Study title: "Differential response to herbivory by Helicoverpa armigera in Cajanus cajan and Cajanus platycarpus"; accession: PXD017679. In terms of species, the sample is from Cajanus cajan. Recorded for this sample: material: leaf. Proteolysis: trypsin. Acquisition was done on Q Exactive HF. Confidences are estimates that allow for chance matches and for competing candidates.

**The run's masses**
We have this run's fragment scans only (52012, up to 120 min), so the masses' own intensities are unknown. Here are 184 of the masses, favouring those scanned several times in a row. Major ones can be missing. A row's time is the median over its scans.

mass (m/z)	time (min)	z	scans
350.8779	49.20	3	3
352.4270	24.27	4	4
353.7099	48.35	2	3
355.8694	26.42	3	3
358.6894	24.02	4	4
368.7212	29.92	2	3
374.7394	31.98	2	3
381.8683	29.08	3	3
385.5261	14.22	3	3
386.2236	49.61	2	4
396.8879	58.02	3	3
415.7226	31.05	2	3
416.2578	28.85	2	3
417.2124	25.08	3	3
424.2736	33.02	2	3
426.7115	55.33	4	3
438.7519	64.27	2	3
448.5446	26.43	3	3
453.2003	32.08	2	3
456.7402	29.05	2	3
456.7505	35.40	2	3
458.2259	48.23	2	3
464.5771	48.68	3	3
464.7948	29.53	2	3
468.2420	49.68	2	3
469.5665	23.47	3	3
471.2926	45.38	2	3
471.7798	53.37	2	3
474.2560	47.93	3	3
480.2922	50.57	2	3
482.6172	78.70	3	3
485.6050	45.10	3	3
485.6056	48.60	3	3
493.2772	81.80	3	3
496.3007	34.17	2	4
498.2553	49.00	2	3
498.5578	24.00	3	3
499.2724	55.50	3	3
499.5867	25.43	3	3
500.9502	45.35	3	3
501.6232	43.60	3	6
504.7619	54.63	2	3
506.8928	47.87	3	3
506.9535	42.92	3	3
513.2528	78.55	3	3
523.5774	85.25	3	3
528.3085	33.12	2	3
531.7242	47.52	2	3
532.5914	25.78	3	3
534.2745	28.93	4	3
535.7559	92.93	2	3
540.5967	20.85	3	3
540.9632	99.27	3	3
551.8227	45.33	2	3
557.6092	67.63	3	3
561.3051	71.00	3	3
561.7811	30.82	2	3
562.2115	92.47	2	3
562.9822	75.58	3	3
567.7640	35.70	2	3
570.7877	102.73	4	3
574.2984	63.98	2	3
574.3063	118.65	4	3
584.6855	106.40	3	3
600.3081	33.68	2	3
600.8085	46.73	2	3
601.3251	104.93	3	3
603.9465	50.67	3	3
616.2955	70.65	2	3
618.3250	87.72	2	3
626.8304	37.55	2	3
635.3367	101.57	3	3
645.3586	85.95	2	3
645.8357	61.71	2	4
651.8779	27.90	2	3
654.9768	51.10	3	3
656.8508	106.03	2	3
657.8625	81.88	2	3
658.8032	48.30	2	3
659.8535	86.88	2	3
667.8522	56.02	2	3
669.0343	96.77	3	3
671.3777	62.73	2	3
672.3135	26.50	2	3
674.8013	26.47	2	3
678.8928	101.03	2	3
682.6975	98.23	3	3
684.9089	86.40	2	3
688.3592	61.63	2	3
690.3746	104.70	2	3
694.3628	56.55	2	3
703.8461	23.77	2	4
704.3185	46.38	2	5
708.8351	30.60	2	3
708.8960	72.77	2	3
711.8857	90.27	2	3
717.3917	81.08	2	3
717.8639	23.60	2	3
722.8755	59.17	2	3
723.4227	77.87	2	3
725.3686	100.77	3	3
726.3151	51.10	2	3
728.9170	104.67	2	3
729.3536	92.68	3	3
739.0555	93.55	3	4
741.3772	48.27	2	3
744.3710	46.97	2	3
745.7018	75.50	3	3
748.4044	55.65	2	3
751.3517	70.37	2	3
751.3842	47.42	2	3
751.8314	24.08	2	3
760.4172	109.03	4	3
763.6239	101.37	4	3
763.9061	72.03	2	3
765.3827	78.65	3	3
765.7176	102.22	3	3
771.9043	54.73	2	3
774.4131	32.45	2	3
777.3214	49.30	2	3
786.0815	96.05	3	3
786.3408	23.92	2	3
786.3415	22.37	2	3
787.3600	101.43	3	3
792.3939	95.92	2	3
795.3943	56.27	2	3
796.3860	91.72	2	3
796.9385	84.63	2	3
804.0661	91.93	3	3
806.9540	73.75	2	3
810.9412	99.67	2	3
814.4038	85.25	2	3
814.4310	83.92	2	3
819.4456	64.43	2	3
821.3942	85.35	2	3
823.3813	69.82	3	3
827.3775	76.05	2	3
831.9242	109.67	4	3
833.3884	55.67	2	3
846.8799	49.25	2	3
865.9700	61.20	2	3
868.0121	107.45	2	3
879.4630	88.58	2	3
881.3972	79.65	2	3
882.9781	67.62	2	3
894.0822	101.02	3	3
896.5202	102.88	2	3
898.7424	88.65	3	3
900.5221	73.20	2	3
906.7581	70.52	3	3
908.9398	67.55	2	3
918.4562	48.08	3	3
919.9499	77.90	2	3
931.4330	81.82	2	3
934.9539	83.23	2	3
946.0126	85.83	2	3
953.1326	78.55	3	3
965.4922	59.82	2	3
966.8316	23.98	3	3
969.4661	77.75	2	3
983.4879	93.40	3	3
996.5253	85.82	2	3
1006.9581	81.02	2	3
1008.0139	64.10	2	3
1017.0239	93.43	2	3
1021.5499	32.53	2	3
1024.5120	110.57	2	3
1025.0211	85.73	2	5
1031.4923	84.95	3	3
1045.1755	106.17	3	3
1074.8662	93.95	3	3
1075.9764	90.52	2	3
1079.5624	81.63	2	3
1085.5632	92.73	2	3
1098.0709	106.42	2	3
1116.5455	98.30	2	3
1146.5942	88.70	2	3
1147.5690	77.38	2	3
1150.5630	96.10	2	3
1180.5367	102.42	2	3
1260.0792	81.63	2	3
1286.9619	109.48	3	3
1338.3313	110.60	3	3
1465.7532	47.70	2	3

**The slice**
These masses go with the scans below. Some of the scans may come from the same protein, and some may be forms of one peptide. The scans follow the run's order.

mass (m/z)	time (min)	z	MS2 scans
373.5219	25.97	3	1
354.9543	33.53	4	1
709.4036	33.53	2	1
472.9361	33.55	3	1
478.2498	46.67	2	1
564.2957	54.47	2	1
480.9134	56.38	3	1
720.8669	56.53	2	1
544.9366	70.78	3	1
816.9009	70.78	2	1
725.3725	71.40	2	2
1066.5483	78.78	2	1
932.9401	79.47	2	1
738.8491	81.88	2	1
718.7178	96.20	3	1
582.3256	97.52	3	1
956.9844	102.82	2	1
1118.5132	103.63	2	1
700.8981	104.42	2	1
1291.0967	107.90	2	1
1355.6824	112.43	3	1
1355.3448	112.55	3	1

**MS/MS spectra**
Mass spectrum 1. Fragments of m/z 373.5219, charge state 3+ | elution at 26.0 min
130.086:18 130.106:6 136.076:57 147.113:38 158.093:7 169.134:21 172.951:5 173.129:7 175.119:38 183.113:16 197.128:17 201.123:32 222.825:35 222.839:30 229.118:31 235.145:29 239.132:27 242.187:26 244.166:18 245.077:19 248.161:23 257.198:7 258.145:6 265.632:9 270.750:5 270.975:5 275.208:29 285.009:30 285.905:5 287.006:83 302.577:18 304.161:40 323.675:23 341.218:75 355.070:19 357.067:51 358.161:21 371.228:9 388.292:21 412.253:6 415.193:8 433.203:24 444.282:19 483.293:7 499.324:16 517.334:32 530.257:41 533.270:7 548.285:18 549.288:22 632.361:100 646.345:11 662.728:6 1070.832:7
Matched peaks: y1 at 175.12; y2 at 304.16; y3 at 433.20; y4 at 530.26; y4++ at 265.63; b2 at 242.19; b3 at 371.23; y1-NH3 at 158.09; y3-H2O at 415.19
Putative peptide: LKEMSPEER
Conf.: 0.95

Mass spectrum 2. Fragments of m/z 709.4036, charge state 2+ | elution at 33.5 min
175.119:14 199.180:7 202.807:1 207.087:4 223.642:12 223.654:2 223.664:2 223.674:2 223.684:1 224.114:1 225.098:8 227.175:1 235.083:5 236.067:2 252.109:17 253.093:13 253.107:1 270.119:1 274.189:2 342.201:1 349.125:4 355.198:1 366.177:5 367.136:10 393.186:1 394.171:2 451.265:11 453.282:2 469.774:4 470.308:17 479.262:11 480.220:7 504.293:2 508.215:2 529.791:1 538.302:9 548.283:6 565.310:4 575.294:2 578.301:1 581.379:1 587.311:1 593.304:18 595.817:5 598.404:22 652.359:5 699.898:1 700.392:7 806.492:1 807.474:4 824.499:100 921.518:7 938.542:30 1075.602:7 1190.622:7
Matched peaks: y1 at 175.12; y2 at 274.19; y4 at 470.31; y5 at 598.40; y7 at 824.50; y8 at 938.54; y8++ at 469.77; y9 at 1075.60; y9++ at 538.30; y10 at 1190.62; y10++ at 595.82; y11++ at 652.36; b2 at 227.18; b3 at 342.20; b4 at 479.26; b5 at 593.30; y4-NH3 at 453.28; y5-NH3 at 581.38; y7-H2O at 806.49; y7-NH3 at 807.47; y8-NH3 at 921.52; y9-NH3++ at 529.79; b5-H2O at 575.29; a2 at 199.18; a4 at 451.27; a5 at 565.31; parent-H2O++ at 699.90; parent-NH3++ at 700.39; int(HN-CO) at 224.11; int(DH-CO) at 225.10; int(HN) at 252.11; int(DH) at 253.09; int(PEK) at 355.20; int(LDH) at 366.18; int(DHN) at 367.14; int(LDHN) at 480.22
Putative peptide: ILDHNPEKPVVR selected as M+1
Conf.: 0.99

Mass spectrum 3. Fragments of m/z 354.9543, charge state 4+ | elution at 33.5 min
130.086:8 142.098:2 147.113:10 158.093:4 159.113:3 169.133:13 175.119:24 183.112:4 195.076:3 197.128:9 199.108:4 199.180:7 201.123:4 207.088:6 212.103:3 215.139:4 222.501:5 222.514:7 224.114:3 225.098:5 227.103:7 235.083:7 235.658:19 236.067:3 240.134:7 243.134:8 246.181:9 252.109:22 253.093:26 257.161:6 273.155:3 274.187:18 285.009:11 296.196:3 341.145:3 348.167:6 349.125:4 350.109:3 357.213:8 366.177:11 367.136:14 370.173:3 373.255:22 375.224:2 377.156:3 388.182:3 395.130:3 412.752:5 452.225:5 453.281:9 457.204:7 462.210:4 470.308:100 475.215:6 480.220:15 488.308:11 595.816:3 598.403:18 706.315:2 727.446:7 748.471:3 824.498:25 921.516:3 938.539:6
Matched peaks: y1 at 175.12; y2 at 274.19; y3 at 373.26; y4 at 470.31; y4++ at 235.66; y5 at 598.40; y6 at 727.45; y7 at 824.50; y7++ at 412.75; y8 at 938.54; y10++ at 595.82; b4++ at 240.13; y1-NH3 at 158.09; y2-NH3 at 257.16; y4-NH3 at 453.28; y8-NH3 at 921.52; a2 at 199.18; int(PV-CO) at 169.13; int(PV) at 197.13; int(PE-CO) at 199.11; int(NP) at 212.10; int(HN-CO) at 224.11; int(DH-CO) at 225.10; int(PE) at 227.10; int(HN) at 252.11; int(DH) at 253.09; int(PVV) at 296.20; int(NPE) at 341.15; int(LDH) at 366.18; int(DHN) at 367.14; int(LDHN) at 480.22
Putative peptide: ILDHNPEKPVVR
Conf.: 0.99
Likely interfering peptide: KGSDSVLEVK [z=3] - y1 at 147.11; y2 at 246.18; b3 at 273.16; y3 at 375.22; b4 at 388.18; b5 at 475.22; y4 at 488.31

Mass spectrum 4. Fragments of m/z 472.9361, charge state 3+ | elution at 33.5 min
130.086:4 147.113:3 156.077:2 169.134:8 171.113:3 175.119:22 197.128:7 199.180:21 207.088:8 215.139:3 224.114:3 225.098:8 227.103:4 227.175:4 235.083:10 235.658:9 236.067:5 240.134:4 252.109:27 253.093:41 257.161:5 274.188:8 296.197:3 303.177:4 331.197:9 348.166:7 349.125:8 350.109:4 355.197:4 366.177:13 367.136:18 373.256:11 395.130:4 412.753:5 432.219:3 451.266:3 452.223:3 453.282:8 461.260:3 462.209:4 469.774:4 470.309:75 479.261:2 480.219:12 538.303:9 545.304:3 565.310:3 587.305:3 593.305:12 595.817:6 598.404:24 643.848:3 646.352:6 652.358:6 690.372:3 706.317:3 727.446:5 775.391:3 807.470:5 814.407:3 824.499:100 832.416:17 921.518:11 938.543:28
The same neutral mass as scan 3, in a different charge state and at about the same time. Recurring here: that scan's y4, y4++, y5, y6, y7, y7++, y8 and y10++.
Matched peaks: y1 at 175.12; y2 at 274.19; y3 at 373.26; y4 at 470.31; y4++ at 235.66; y5 at 598.40; y6 at 727.45; y7 at 824.50; y7++ at 412.75; y8 at 938.54; y8++ at 469.77; y9++ at 538.30; y10++ at 595.82; y11++ at 652.36; b2 at 227.18; b4 at 479.26; b4++ at 240.13; b5 at 593.31; y2-NH3 at 257.16; y4-NH3 at 453.28; y7-NH3 at 807.47; y8-NH3 at 921.52; y8-NH3++ at 461.26; y10-NH3++ at 587.31; y11-NH3++ at 643.85; a2 at 199.18; a4 at 451.27; a5 at 565.31; int(PV-CO) at 169.13; int(PV) at 197.13; int(HN-CO) at 224.11; int(DH-CO) at 225.10; int(PE) at 227.10; int(HN) at 252.11; int(DH) at 253.09; int(PVV) at 296.20; int(PEK) at 355.20; int(LDH) at 366.18; int(DHN) at 367.14; int(LDHN) at 480.22
Putative peptide: ILDHNPEKPVVR
Conf.: 0.99

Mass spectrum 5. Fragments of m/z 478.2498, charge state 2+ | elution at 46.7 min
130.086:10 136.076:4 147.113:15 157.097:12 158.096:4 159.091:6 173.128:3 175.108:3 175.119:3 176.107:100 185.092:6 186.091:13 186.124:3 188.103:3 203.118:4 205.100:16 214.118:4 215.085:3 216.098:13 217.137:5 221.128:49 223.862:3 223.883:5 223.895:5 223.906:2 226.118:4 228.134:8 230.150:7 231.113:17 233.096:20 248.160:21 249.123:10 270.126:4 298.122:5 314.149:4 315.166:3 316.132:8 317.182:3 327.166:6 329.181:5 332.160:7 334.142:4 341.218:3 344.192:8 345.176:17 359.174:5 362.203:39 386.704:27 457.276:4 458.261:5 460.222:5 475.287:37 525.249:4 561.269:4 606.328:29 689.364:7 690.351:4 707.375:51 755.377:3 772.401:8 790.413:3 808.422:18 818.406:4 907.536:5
Matched peaks: y1 at 147.11; y2 at 248.16; y3 at 362.20; y4 at 475.29; y5 at 606.33; y6 at 707.38; y7 at 808.42; b2 at 249.12; y1-NH3 at 130.09; y2-H2O at 230.15; y3-H2O at 344.19; y3-NH3 at 345.18; y4-H2O at 457.28; y4-NH3 at 458.26; y6-H2O at 689.36; y6-NH3 at 690.35; y7-H2O at 790.41; b2-H2O at 231.11; b3-H2O at 332.16; a2 at 221.13; int(NT-CO) at 188.10; int(TM-CO) at 205.10; int(TM-H2O) at 215.09; int(NT) at 216.10; int(IN) at 228.13; int(TM) at 233.10; int(TTM-H2O) at 316.13; int(INT) at 329.18; int(TTM) at 334.14; int(MIN) at 359.17; int(TMIN) at 460.22
Putative peptide: FTTMINTK
Conf.: 0.99

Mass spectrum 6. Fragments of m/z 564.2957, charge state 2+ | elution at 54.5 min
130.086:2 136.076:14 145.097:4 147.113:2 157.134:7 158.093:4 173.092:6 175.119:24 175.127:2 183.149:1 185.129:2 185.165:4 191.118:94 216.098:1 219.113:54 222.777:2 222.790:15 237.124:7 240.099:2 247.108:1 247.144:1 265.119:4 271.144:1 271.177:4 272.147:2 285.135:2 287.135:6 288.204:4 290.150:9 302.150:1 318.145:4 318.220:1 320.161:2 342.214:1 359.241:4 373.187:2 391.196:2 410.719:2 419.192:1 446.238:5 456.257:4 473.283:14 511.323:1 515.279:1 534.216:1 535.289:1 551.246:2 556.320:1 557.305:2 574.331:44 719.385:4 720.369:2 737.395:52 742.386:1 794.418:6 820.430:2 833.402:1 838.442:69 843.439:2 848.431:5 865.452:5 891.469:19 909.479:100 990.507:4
Matched peaks: y1 at 175.12; y2 at 288.20; y3 at 359.24; y4 at 473.28; y5 at 574.33; y6 at 737.40; y7 at 838.44; y8 at 909.48; b2 at 219.11; b3 at 290.15; b4 at 391.20; y1-NH3 at 158.09; y2-NH3 at 271.18; y3-NH3 at 342.21; y4-NH3 at 456.26; y5-H2O at 556.32; y5-NH3 at 557.31; y6-H2O at 719.39; y6-NH3 at 720.37; y7-H2O at 820.43; y7-H2O++ at 410.72; y8-H2O at 891.47; y8-H2O++ at 446.24; b4-H2O at 373.19; a2 at 191.12; int(AT-CO) at 145.10; int(AI-CO) at 157.13; int(AT) at 173.09; int(AI) at 185.13; int(TN) at 216.10; int(TY-CO) at 237.12; int(TY-H2O) at 247.11; int(TY) at 265.12; int(TNA) at 287.14; int(FAT-H2O) at 302.15; int(FAT) at 320.16; immonium Y at 136.08
Putative peptide: AFATYTNAIR
Conf.: 0.99

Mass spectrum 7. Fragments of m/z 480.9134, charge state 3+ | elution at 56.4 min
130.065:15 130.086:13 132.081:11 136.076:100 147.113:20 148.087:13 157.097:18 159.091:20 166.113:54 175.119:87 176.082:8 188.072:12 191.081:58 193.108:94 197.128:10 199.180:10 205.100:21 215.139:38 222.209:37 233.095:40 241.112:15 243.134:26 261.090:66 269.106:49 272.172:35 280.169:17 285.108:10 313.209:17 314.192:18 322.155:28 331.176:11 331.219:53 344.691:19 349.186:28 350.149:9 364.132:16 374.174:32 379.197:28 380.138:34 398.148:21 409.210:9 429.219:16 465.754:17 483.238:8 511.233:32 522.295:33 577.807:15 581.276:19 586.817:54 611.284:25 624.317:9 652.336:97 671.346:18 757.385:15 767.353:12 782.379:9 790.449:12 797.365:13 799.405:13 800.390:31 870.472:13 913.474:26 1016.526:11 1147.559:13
Matched peaks: y1 at 175.12; y2 at 331.22; y2++ at 166.11; y4++ at 280.17; y5++ at 344.69; y6++ at 409.21; y7++ at 465.75; y8++ at 522.30; y9++ at 586.82; y10++ at 652.34; b2 at 269.11; b3 at 398.15; b4 at 511.23; b5 at 624.32; y2-H2O at 313.21; y2-NH3 at 314.19; y3-NH3 at 429.22; y5-NH3 at 671.35; y6-H2O at 799.41; y6-NH3 at 800.39; y7-NH3 at 913.47; y9-H2O++ at 577.81; b3-H2O at 380.14; a2 at 241.11; a4 at 483.24; int(EI-CO) at 215.14; int(ME-CO) at 233.10; int(EI) at 243.13; int(ME) at 261.09; int(MEI) at 374.17
Putative peptide: HMEIIEEIDRR
Conf.: 0.99

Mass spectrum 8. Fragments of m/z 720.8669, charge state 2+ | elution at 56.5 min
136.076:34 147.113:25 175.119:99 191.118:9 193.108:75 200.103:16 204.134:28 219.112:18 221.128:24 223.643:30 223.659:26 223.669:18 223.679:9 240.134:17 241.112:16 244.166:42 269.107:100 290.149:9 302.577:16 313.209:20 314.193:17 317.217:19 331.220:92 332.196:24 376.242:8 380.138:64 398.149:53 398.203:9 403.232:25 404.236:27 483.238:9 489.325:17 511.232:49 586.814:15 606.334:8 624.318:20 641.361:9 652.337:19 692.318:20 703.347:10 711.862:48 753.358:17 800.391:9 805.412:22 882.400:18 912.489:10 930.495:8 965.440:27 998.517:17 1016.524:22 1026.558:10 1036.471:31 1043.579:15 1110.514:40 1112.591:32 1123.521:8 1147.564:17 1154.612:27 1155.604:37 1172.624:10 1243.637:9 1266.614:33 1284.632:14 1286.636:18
The same neutral mass as scan 7, at another charge and at about the same time. Recurring here: that scan's b2, b3, b4, b5, y1, y2, y9++ and y10++.
Matched peaks: y1 at 175.12; y2 at 331.22; y7 at 930.50; y8 at 1043.58; y9 at 1172.62; y9++ at 586.81; y10++ at 652.34; b2 at 269.11; b3 at 398.15; b4 at 511.23; b5 at 624.32; b6 at 753.36; b7 at 882.40; b9 at 1110.51; b10 at 1266.61; y2-H2O at 313.21; y2-NH3 at 314.19; y6-NH3 at 800.39; y7-H2O at 912.49; y8-NH3 at 1026.56; y9-H2O at 1154.61; y9-NH3 at 1155.60; y10-NH3 at 1286.64; b3-H2O at 380.14; a2 at 241.11; a4 at 483.24; parent-H2O++ at 711.86
Putative peptide: HMEIIEEIDRR
Conf.: 0.99

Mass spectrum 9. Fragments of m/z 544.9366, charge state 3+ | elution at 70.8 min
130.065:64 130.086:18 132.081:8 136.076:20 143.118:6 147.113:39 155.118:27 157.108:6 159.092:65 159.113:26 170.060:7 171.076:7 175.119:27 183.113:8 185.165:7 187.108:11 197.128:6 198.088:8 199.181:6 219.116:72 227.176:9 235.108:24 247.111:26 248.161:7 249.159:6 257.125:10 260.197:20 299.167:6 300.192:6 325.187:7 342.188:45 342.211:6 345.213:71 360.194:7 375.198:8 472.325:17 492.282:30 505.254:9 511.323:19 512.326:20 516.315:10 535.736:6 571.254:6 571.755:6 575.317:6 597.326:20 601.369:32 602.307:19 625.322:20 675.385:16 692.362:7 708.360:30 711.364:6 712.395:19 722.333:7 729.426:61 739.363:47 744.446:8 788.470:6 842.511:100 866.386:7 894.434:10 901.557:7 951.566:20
Matched peaks: y1 at 147.11; y2 at 248.16; y3 at 345.21; y4 at 492.28; y6 at 708.36; y7 at 894.43; b3 at 342.19; b5 at 625.32; b6 at 739.36; y1-NH3 at 130.09; b6-NH3 at 722.33; a5 at 597.33; a6 at 711.36; immonium W at 159.09
Putative peptide: RQGPWNWSEFPTK
Conf.: 0.99

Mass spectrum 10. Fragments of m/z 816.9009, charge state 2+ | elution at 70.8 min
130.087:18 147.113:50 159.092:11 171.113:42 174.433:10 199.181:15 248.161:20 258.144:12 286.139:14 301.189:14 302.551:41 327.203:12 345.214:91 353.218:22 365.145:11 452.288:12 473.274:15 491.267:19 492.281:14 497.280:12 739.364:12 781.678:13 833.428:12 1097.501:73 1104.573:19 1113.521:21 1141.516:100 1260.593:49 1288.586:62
Same neutral mass as scan 9, at another charge and at about the same time. The peaks in common include that scan's b6, y1, y2, y3 and y4.
Matched peaks: y1 at 147.11; y2 at 248.16; y3 at 345.21; y4 at 492.28; b6 at 739.36; b9 at 1141.52; b10 at 1288.59; y1-NH3 at 130.09; y3-H2O at 327.20; a9 at 1113.52; a10 at 1260.59; immonium W at 159.09
Putative peptide: RQGPWNWSEFPTK
Conf.: 0.90

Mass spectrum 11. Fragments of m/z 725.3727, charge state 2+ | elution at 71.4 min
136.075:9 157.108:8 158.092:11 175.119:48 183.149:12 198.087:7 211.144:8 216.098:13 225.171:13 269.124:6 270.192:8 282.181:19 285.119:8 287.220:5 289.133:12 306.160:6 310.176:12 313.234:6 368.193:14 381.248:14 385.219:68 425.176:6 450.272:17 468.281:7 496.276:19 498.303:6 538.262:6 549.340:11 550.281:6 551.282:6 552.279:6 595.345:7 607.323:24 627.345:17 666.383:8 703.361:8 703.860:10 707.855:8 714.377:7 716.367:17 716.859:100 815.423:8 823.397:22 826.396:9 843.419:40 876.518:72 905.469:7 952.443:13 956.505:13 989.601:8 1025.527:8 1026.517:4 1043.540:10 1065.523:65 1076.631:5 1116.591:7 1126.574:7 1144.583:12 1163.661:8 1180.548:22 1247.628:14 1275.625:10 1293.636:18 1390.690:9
Matched peaks: y1 at 175.12; y2 at 306.16; y5 at 607.32; y7 at 823.40; y8 at 952.44; y9 at 1065.52; y10 at 1180.55; y11 at 1293.64; b2 at 270.19; b3 at 385.22; b4 at 498.30; b5 at 627.35; b6 at 714.38; b7 at 843.42; b8 at 956.51; b9 at 1043.54; b10 at 1144.58; b11 at 1275.63; y1-H2O at 157.11; y1-NH3 at 158.09; y2-NH3 at 289.13; b3-NH3 at 368.19; b7-NH3 at 826.40; b9-H2O at 1025.53; b9-NH3 at 1026.52; b10-H2O at 1126.57; a7 at 815.42; a10 at 1116.59; a11 at 1247.63; parent-H2O++ at 716.37; parent-NH3++ at 716.86
Putative peptide: RLDLESELSTMR
Conf.: 0.99

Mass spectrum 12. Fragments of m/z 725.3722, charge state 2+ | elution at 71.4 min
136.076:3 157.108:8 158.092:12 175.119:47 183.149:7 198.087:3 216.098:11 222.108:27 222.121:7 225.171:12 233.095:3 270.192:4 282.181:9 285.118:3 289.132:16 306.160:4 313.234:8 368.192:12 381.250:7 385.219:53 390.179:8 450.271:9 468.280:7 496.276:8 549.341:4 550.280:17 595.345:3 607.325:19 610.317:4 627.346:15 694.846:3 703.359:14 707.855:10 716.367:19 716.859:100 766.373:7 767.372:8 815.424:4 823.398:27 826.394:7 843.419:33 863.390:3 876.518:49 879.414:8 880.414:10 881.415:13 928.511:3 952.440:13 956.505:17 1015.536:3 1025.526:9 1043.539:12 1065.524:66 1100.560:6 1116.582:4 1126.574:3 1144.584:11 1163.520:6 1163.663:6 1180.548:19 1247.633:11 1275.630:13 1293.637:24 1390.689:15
Same precursor as scan 11 and at about the same time. Shared peaks include scan 11's y1, y2, y5, y7, y8, y9, y10 and y11.
Matched peaks: y1 at 175.12; y2 at 306.16; y5 at 607.33; y7 at 823.40; y8 at 952.44; y9 at 1065.52; y10 at 1180.55; y11 at 1293.64; b2 at 270.19; b3 at 385.22; b5 at 627.35; b7 at 843.42; b8 at 956.51; b9 at 1043.54; b10 at 1144.58; b11 at 1275.63; y1-H2O at 157.11; y1-NH3 at 158.09; y2-NH3 at 289.13; y3-NH3 at 390.18; y10-NH3 at 1163.52; b3-NH3 at 368.19; b5-NH3 at 610.32; b7-NH3 at 826.39; b9-H2O at 1025.53; b10-H2O at 1126.57; a7 at 815.42; a8 at 928.51; a9 at 1015.54; a11 at 1247.63; parent-H2O++ at 716.37; parent-NH3++ at 716.86; int(TM) at 233.10
Putative peptide: RLDLESELSTMR
Conf.: 0.99

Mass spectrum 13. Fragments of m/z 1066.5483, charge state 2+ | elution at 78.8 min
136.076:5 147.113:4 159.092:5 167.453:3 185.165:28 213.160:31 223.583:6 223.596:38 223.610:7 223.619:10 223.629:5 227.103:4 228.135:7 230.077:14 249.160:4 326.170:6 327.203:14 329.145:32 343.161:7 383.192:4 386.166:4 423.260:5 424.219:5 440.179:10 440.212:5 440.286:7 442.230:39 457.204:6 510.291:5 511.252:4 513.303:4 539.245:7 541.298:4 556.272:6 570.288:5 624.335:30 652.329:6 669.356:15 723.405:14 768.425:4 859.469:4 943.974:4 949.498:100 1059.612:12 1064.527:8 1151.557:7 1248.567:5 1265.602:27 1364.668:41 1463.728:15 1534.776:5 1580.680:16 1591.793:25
Matched peaks: y1 at 147.11; y3 at 423.26; y4 at 510.29; y5 at 624.34; y6 at 723.41; y8 at 949.50; y9 at 1064.53; y10 at 1151.56; y11 at 1265.60; y12 at 1364.67; y13 at 1463.73; y14 at 1534.78; y15 at 1591.79; b2 at 213.16; b3 at 327.20; b4 at 442.23; b5 at 541.30; b7 at 669.36; b8 at 768.43; y11-NH3 at 1248.57; b4-H2O at 424.22; b7-NH3 at 652.33; a2 at 185.17; a5 at 513.30; int(PE) at 227.10; int(VGA) at 228.14; int(ND) at 230.08; int(PEV) at 326.17; int(VND) at 329.15; int(EVN) at 343.16; int(NDVG) at 386.17; int(PEVN) at 440.21; immonium Y at 136.08
Putative peptide: LVNDVGAVVNSDPEVNSYLK
Conf.: 0.99

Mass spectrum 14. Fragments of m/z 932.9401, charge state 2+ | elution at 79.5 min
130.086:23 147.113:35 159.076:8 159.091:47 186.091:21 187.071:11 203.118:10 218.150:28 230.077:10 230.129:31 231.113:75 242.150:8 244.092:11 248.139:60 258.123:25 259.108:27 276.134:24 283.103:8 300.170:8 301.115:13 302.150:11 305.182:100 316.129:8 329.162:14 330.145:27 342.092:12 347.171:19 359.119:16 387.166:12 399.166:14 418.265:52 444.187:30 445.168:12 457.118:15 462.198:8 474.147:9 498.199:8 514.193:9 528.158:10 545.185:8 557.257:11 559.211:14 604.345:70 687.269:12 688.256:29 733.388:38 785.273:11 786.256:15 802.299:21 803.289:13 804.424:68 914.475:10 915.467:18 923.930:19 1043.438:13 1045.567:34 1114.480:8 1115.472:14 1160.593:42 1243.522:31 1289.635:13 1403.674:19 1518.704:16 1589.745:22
Matched peaks: y1 at 147.11; y2 at 218.15; y3 at 305.18; y4 at 418.27; y5 at 604.35; y6 at 733.39; y7 at 804.42; y9 at 1045.57; y10 at 1160.59; y11 at 1289.64; y12 at 1403.67; y13 at 1518.70; y14 at 1589.75; b2 at 276.13; b3 at 347.17; b4 at 462.20; y1-NH3 at 130.09; y8-H2O at 914.48; b2-H2O at 258.12; b2-NH3 at 259.11; b3-H2O at 329.16; b3-NH3 at 330.15; b4-H2O at 444.19; b4-NH3 at 445.17; b5-NH3 at 559.21; b6-H2O at 687.27; b6-NH3 at 688.26; b7-H2O at 802.30; b7-NH3 at 803.29; b9-H2O at 1043.44; b10-H2O at 1114.48; b10-NH3 at 1115.47; b11-H2O at 1243.52; a2 at 248.14; parent-H2O++ at 923.93; int(SA) at 159.08; int(AD) at 187.07; int(DN) at 230.08; int(LQ) at 242.15; int(NE) at 244.09; int(WL) at 300.17; int(ADN) at 301.12; int(EW) at 316.13; int(DNE) at 359.12; int(AEW) at 387.17; int(DNED) at 474.15; immonium W at 159.09
Putative peptide: QFADNEDLQAEWLSAK
Conf.: 0.99

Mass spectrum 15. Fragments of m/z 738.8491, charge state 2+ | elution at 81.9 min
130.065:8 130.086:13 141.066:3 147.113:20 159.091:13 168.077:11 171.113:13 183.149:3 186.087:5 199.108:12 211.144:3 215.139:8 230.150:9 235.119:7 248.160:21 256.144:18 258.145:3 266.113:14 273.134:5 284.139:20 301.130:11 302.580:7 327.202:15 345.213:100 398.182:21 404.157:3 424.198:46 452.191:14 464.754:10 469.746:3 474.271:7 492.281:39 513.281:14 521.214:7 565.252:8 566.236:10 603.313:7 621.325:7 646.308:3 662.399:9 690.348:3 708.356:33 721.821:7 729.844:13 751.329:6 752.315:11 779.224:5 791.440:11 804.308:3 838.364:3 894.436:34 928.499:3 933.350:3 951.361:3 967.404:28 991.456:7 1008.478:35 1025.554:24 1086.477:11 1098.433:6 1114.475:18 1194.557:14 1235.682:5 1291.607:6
Against scan 10, this peptide measures about 156.10 Da lighter. Shared peaks include scan 10's y1, y2, y3 and y4.
Matched peaks: y1 at 147.11; y2 at 248.16; y3 at 345.21; y4 at 492.28; y5 at 621.33; y6 at 708.36; y7 at 894.44; y8 at 1008.48; y9 at 1194.56; y10 at 1291.61; y10++ at 646.31; b2 at 186.09; y1-NH3 at 130.09; y2-H2O at 230.15; y3-H2O at 327.20; y4-H2O at 474.27; y5-H2O at 603.31; y6-H2O at 690.35; y8-NH3 at 991.46; b2-H2O at 168.08; b3-NH3 at 266.11; b4-NH3 at 452.19; b5-H2O at 565.25; b5-NH3 at 566.24; b6-H2O at 751.33; b6-NH3 at 752.32; b7-H2O at 838.36; b8-H2O at 967.40; b9-H2O at 1114.48; parent-H2O++ at 729.84; int(PT-CO) at 171.11; int(PT) at 199.11; int(PW-CO) at 256.14; int(WN-CO) at 273.13; int(PW) at 284.14; int(WN) at 301.13; int(PWN) at 398.18; immonium W at 159.09
Putative peptide: QGPWNWSEFPTK
Conf.: 0.99
Likely interfering peptide: EIPLPHEFILNR [z=2] - y5 at 662.40; y6 at 791.44; y7 at 928.50; y8 at 1025.55; y10 at 1235.68

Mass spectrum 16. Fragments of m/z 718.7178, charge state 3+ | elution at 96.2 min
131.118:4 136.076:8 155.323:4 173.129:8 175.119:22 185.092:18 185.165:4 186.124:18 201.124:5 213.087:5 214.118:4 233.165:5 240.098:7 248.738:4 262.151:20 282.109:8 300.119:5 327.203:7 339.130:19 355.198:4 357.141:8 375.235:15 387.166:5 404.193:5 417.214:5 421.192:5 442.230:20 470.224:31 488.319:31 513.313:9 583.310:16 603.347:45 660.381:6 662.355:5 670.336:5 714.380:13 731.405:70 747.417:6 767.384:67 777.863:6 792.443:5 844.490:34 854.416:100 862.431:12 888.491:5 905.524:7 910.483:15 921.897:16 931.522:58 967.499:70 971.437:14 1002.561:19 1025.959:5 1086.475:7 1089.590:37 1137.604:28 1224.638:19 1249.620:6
Matched peaks: y1 at 175.12; y2 at 262.15; y3 at 375.24; y4 at 488.32; y5 at 603.35; y6 at 731.41; y7 at 844.49; y8 at 931.52; y9 at 1002.56; y10 at 1089.59; y11 at 1249.62; b6 at 792.44; b7 at 905.52; y6-NH3 at 714.38; b7-NH3 at 888.49; int(SL-CO) at 173.13; int(SL) at 201.12; int(QQF) at 404.19; int(FLC[+57.0215]) at 421.19
Putative peptide: LKQQFFLC[+57.0215]SASLQDIISR
Conf.: 0.99

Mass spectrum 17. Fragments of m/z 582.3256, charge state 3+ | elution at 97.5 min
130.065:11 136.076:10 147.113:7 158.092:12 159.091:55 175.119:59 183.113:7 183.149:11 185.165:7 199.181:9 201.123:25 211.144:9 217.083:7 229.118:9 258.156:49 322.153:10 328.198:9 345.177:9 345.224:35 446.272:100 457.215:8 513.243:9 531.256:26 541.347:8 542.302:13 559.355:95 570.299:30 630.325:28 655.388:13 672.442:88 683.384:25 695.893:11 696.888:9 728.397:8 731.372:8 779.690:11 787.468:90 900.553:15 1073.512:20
Matched peaks: y1 at 175.12; y3 at 345.22; y4 at 446.27; y5 at 559.36; y6 at 672.44; y7 at 787.47; y8 at 900.55; b2 at 217.08; b3 at 345.18; b4 at 531.26; b5 at 630.33; b6 at 731.37; y1-NH3 at 158.09; y3-NH3 at 328.20; y5-H2O at 541.35; b4-H2O at 513.24; int(VT-H2O) at 183.11; int(VT) at 201.12; int(LD) at 229.12; immonium W at 159.09
Putative peptide: TDKWVTNLDLLTGLR
Conf.: 0.99

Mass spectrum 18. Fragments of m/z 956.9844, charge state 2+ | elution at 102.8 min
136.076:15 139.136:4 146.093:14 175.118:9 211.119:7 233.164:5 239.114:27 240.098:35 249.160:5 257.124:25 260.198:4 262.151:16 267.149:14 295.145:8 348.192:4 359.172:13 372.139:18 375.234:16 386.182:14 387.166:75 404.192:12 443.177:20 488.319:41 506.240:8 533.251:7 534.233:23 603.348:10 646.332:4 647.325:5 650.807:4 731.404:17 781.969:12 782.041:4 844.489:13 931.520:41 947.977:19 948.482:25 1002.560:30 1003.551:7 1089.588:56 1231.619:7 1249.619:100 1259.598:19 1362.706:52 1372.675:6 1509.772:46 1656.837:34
Relative to scan 16, the neutral mass is about 241.18 Da lighter. Recurring here: that scan's y4, y5, y6, y7, y8, y9, y10 and y11.
Matched peaks: y1 at 175.12; y2 at 262.15; y3 at 375.23; y4 at 488.32; y5 at 603.35; y6 at 731.40; y7 at 844.49; y8 at 931.52; y9 at 1002.56; y10 at 1089.59; y11 at 1249.62; y12 at 1362.71; y13 at 1509.77; y14 at 1656.84; b2 at 257.12; b3 at 404.19; y11-H2O at 1231.62; b2-H2O at 239.11; b2-NH3 at 240.10; b3-H2O at 386.18; b3-NH3 at 387.17; b4-H2O at 533.25; b4-NH3 at 534.23; b5-H2O at 646.33; parent-H2O++ at 947.98; int(FF-CO) at 267.15; int(FF) at 295.15; parent-H2O++ M+1 at 948.48
Putative peptide: QQFFLC[+57.0215]SASLQDIISR
Conf.: 0.99

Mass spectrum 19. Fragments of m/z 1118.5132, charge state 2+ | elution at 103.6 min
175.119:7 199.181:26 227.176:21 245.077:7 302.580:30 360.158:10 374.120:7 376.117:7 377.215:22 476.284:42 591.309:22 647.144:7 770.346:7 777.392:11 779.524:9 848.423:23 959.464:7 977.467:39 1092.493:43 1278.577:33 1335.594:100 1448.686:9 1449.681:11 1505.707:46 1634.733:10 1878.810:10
Matched peaks: y1 at 175.12; y3 at 377.22; y4 at 476.28; y5 at 591.31; y6 at 777.39; y7 at 848.42; y8 at 977.47; y9 at 1092.49; y10 at 1278.58; y11 at 1335.59; y12 at 1448.69; y13 at 1505.71; y14 at 1634.73; y16 at 1878.81; b2 at 227.18; y8-H2O at 959.46; b7-H2O at 770.35; a2 at 199.18; int(DE) at 245.08; int(LMD) at 360.16; int(DEE) at 374.12; int(MDE) at 376.12; y12 M+1 at 1449.68
Putative peptide: LLMDEEGLGWDEAWDVTTR
Conf.: 0.99

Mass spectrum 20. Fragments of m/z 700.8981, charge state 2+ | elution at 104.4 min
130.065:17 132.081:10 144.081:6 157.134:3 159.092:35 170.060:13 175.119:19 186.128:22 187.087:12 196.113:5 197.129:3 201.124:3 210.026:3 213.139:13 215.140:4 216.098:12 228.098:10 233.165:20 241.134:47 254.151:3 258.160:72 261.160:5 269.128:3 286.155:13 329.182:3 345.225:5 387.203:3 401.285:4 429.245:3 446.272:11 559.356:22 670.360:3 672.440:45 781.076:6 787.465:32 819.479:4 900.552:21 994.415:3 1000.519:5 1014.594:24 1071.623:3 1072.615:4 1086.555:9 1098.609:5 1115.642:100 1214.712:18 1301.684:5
Against scan 17, this peptide measures about 344.17 Da lighter. The peaks in common include that scan's y1, y3, y4, y5, y6, y7 and y8. Moved by the same mass: scan 17's b5 to 286.16 (b2 here), b6 to 387.20 (b3 here).
Matched peaks: y1 at 175.12; y3 at 345.23; y4 at 446.27; y5 at 559.36; y6 at 672.44; y7 at 787.47; y8 at 900.55; y9 at 1014.59; y10 at 1115.64; y11 at 1214.71; b2 at 286.16; b3 at 387.20; y4-NH3 at 429.25; y10-NH3 at 1098.61; a2 at 258.16; int(LT-H2O) at 197.13; int(VT) at 201.12; int(LT) at 215.14; int(TN) at 216.10; int(TNL) at 329.18; immonium W at 159.09
Putative peptide: WVTNLDLLTGLR
Conf.: 0.99

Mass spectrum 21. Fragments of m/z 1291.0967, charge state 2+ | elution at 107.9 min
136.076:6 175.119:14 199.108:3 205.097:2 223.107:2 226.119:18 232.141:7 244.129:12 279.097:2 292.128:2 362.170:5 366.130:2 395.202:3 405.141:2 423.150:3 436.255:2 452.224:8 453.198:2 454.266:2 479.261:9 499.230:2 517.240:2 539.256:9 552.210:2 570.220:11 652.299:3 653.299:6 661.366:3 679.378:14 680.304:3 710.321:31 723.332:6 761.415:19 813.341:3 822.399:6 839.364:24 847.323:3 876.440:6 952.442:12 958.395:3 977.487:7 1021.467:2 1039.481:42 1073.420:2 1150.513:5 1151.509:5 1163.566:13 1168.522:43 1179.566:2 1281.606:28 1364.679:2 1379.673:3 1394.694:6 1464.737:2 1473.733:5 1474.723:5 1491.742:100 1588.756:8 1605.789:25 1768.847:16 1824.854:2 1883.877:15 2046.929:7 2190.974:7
Matched peaks: y1 at 175.12; y2 at 232.14; y3 at 395.20; y4 at 452.22; y5 at 539.26; y6 at 653.30; y7 at 710.32; y8 at 839.36; y9 at 952.44; y10 at 1039.48; y11 at 1168.52; y12 at 1281.61; y13 at 1394.69; y14 at 1491.74; y15 at 1605.79; y16 at 1768.85; y17 at 1883.88; y18 at 2046.93; y20 at 2190.97; b3 at 244.13; b8 at 813.34; y10-H2O at 1021.47; y11-H2O at 1150.51; y14-H2O at 1473.73; y14-NH3 at 1474.72; y15-NH3 at 1588.76; b3-H2O at 226.12; b6-H2O at 517.24; b7-H2O at 680.30; b9-H2O at 958.40; b10-NH3 at 1073.42; int(FG) at 205.10; int(YD) at 279.10; int(FGS) at 292.13; int(SYD) at 366.13; int(GSYD) at 423.15; immonium Y at 136.08; y11-H2O M+1 at 1151.51
Putative peptide: SGVFGSYDYNPLLESLEGNSGYGR
Conf.: 0.99

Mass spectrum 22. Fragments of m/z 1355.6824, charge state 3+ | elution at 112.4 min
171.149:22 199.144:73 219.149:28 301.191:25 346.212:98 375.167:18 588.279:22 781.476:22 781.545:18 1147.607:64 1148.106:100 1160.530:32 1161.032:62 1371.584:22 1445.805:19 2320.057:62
Matched peaks: y14 at 1371.58; y23 at 2320.06; y23++ at 1160.53; b2 at 199.14; b3 at 346.21; y3-NH3 at 375.17; a2 at 171.15; int(PNYNV) at 588.28; y23++ M+1 at 1161.03
Putative peptide: VVFVPNYNVSVAEVLIPGSELSQHISTAGMEASGTSNMK selected as M+2
Conf.: 0.60
Alternative assignments: something unlisted (prob. 0.40)

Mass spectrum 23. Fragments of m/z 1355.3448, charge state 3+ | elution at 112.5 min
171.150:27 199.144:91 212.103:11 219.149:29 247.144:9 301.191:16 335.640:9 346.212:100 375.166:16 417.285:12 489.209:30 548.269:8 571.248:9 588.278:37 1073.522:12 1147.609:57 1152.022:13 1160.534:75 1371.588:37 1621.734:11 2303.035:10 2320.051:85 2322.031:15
Matched peaks: y14 at 1371.59; y16 at 1621.73; y23 at 2320.05; y23++ at 1160.53; b2 at 199.14; b3 at 346.21; y3-NH3 at 375.17; y23-NH3 at 2303.04; y23-NH3++ at 1152.02; a2 at 171.15; int(PN) at 212.10; int(VF-CO) at 219.15; int(VF) at 247.14; int(PNYN) at 489.21; int(PNYNV) at 588.28
Putative peptide: VVFVPNYNVSVAEVLIPGSELSQHISTAGMEASGTSNMK selected as M+1
Conf.: 0.60
Alternative assignments: something unlisted (prob. 0.40)

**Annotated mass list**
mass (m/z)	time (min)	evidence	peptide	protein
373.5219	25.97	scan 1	LKEMSPEER	Alpha-1,4 glucan phosphorylase (A0A151SZD7)
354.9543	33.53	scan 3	ILDHNPEKPVVR	Alpha-1,4 glucan phosphorylase (A0A151SZD7)
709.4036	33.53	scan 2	ILDHNPEKPVVR selected as M+1	Alpha-1,4 glucan phosphorylase (A0A151SZD7)
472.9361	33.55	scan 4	ILDHNPEKPVVR	Alpha-1,4 glucan phosphorylase (A0A151SZD7)
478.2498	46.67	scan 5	FTTMINTK	Alpha-1,4 glucan phosphorylase (A0A151SZD7)
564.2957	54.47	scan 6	AFATYTNAIR	Alpha-1,4 glucan phosphorylase (A0A151SZD7)
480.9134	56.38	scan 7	HMEIIEEIDRR	Alpha-1,4 glucan phosphorylase (A0A151SZD7)
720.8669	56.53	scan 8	HMEIIEEIDRR	Alpha-1,4 glucan phosphorylase (A0A151SZD7)
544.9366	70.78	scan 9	RQGPWNWSEFPTK	Alpha-1,4 glucan phosphorylase (A0A151SZD7)
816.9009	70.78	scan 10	RQGPWNWSEFPTK	Alpha-1,4 glucan phosphorylase (A0A151SZD7)
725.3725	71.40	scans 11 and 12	RLDLESELSTMR	Alpha-1,4 glucan phosphorylase (A0A151SZD7)
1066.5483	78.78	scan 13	LVNDVGAVVNSDPEVNSYLK	Alpha-1,4 glucan phosphorylase (A0A151SZD7)
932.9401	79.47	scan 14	QFADNEDLQAEWLSAK	Alpha-1,4 glucan phosphorylase (A0A151SZD7)
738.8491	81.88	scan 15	QGPWNWSEFPTK	Alpha-1,4 glucan phosphorylase (A0A151SZD7)
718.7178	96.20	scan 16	LKQQFFLC[+57.0215]SASLQDIISR	Alpha-1,4 glucan phosphorylase (A0A151SZD7)
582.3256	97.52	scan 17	TDKWVTNLDLLTGLR	Alpha-1,4 glucan phosphorylase (A0A151SZD7)
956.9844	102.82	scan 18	QQFFLC[+57.0215]SASLQDIISR	Alpha-1,4 glucan phosphorylase (A0A151SZD7)
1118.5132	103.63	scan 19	LLMDEEGLGWDEAWDVTTR	Alpha-1,4 glucan phosphorylase (A0A151SZD7)
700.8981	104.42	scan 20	WVTNLDLLTGLR	Alpha-1,4 glucan phosphorylase (A0A151SZD7)
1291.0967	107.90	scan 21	SGVFGSYDYNPLLESLEGNSGYGR	Alpha-1,4 glucan phosphorylase (A0A151SZD7)
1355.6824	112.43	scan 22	VVFVPNYNVSVAEVLIPGSELSQHISTAGMEASGTSNMK selected as M+2 (uncertain)	Alpha-1,4 glucan phosphorylase (A0A151SZD7), if the peptide is right
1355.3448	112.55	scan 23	VVFVPNYNVSVAEVLIPGSELSQHISTAGMEASGTSNMK selected as M+1 (uncertain)	Alpha-1,4 glucan phosphorylase (A0A151SZD7), if the peptide is right

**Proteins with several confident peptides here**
- Scans 1, 2, 3, 4, 5, 6, 7, 8, 9, 10, 11, 12, 13, 14, 15, 16, 17, 18, 19, 20 and 21: 16 peptides of Alpha-1,4 glucan phosphorylase (KK1_015613, A0A151SZD7). These scans cover residues 301-318, 323-335, 355-373, 402-444, 513-543, 595-603, 617-626, 630-649 and 753-776 of its 842 residues. Scans 22 and 23 may belong here too.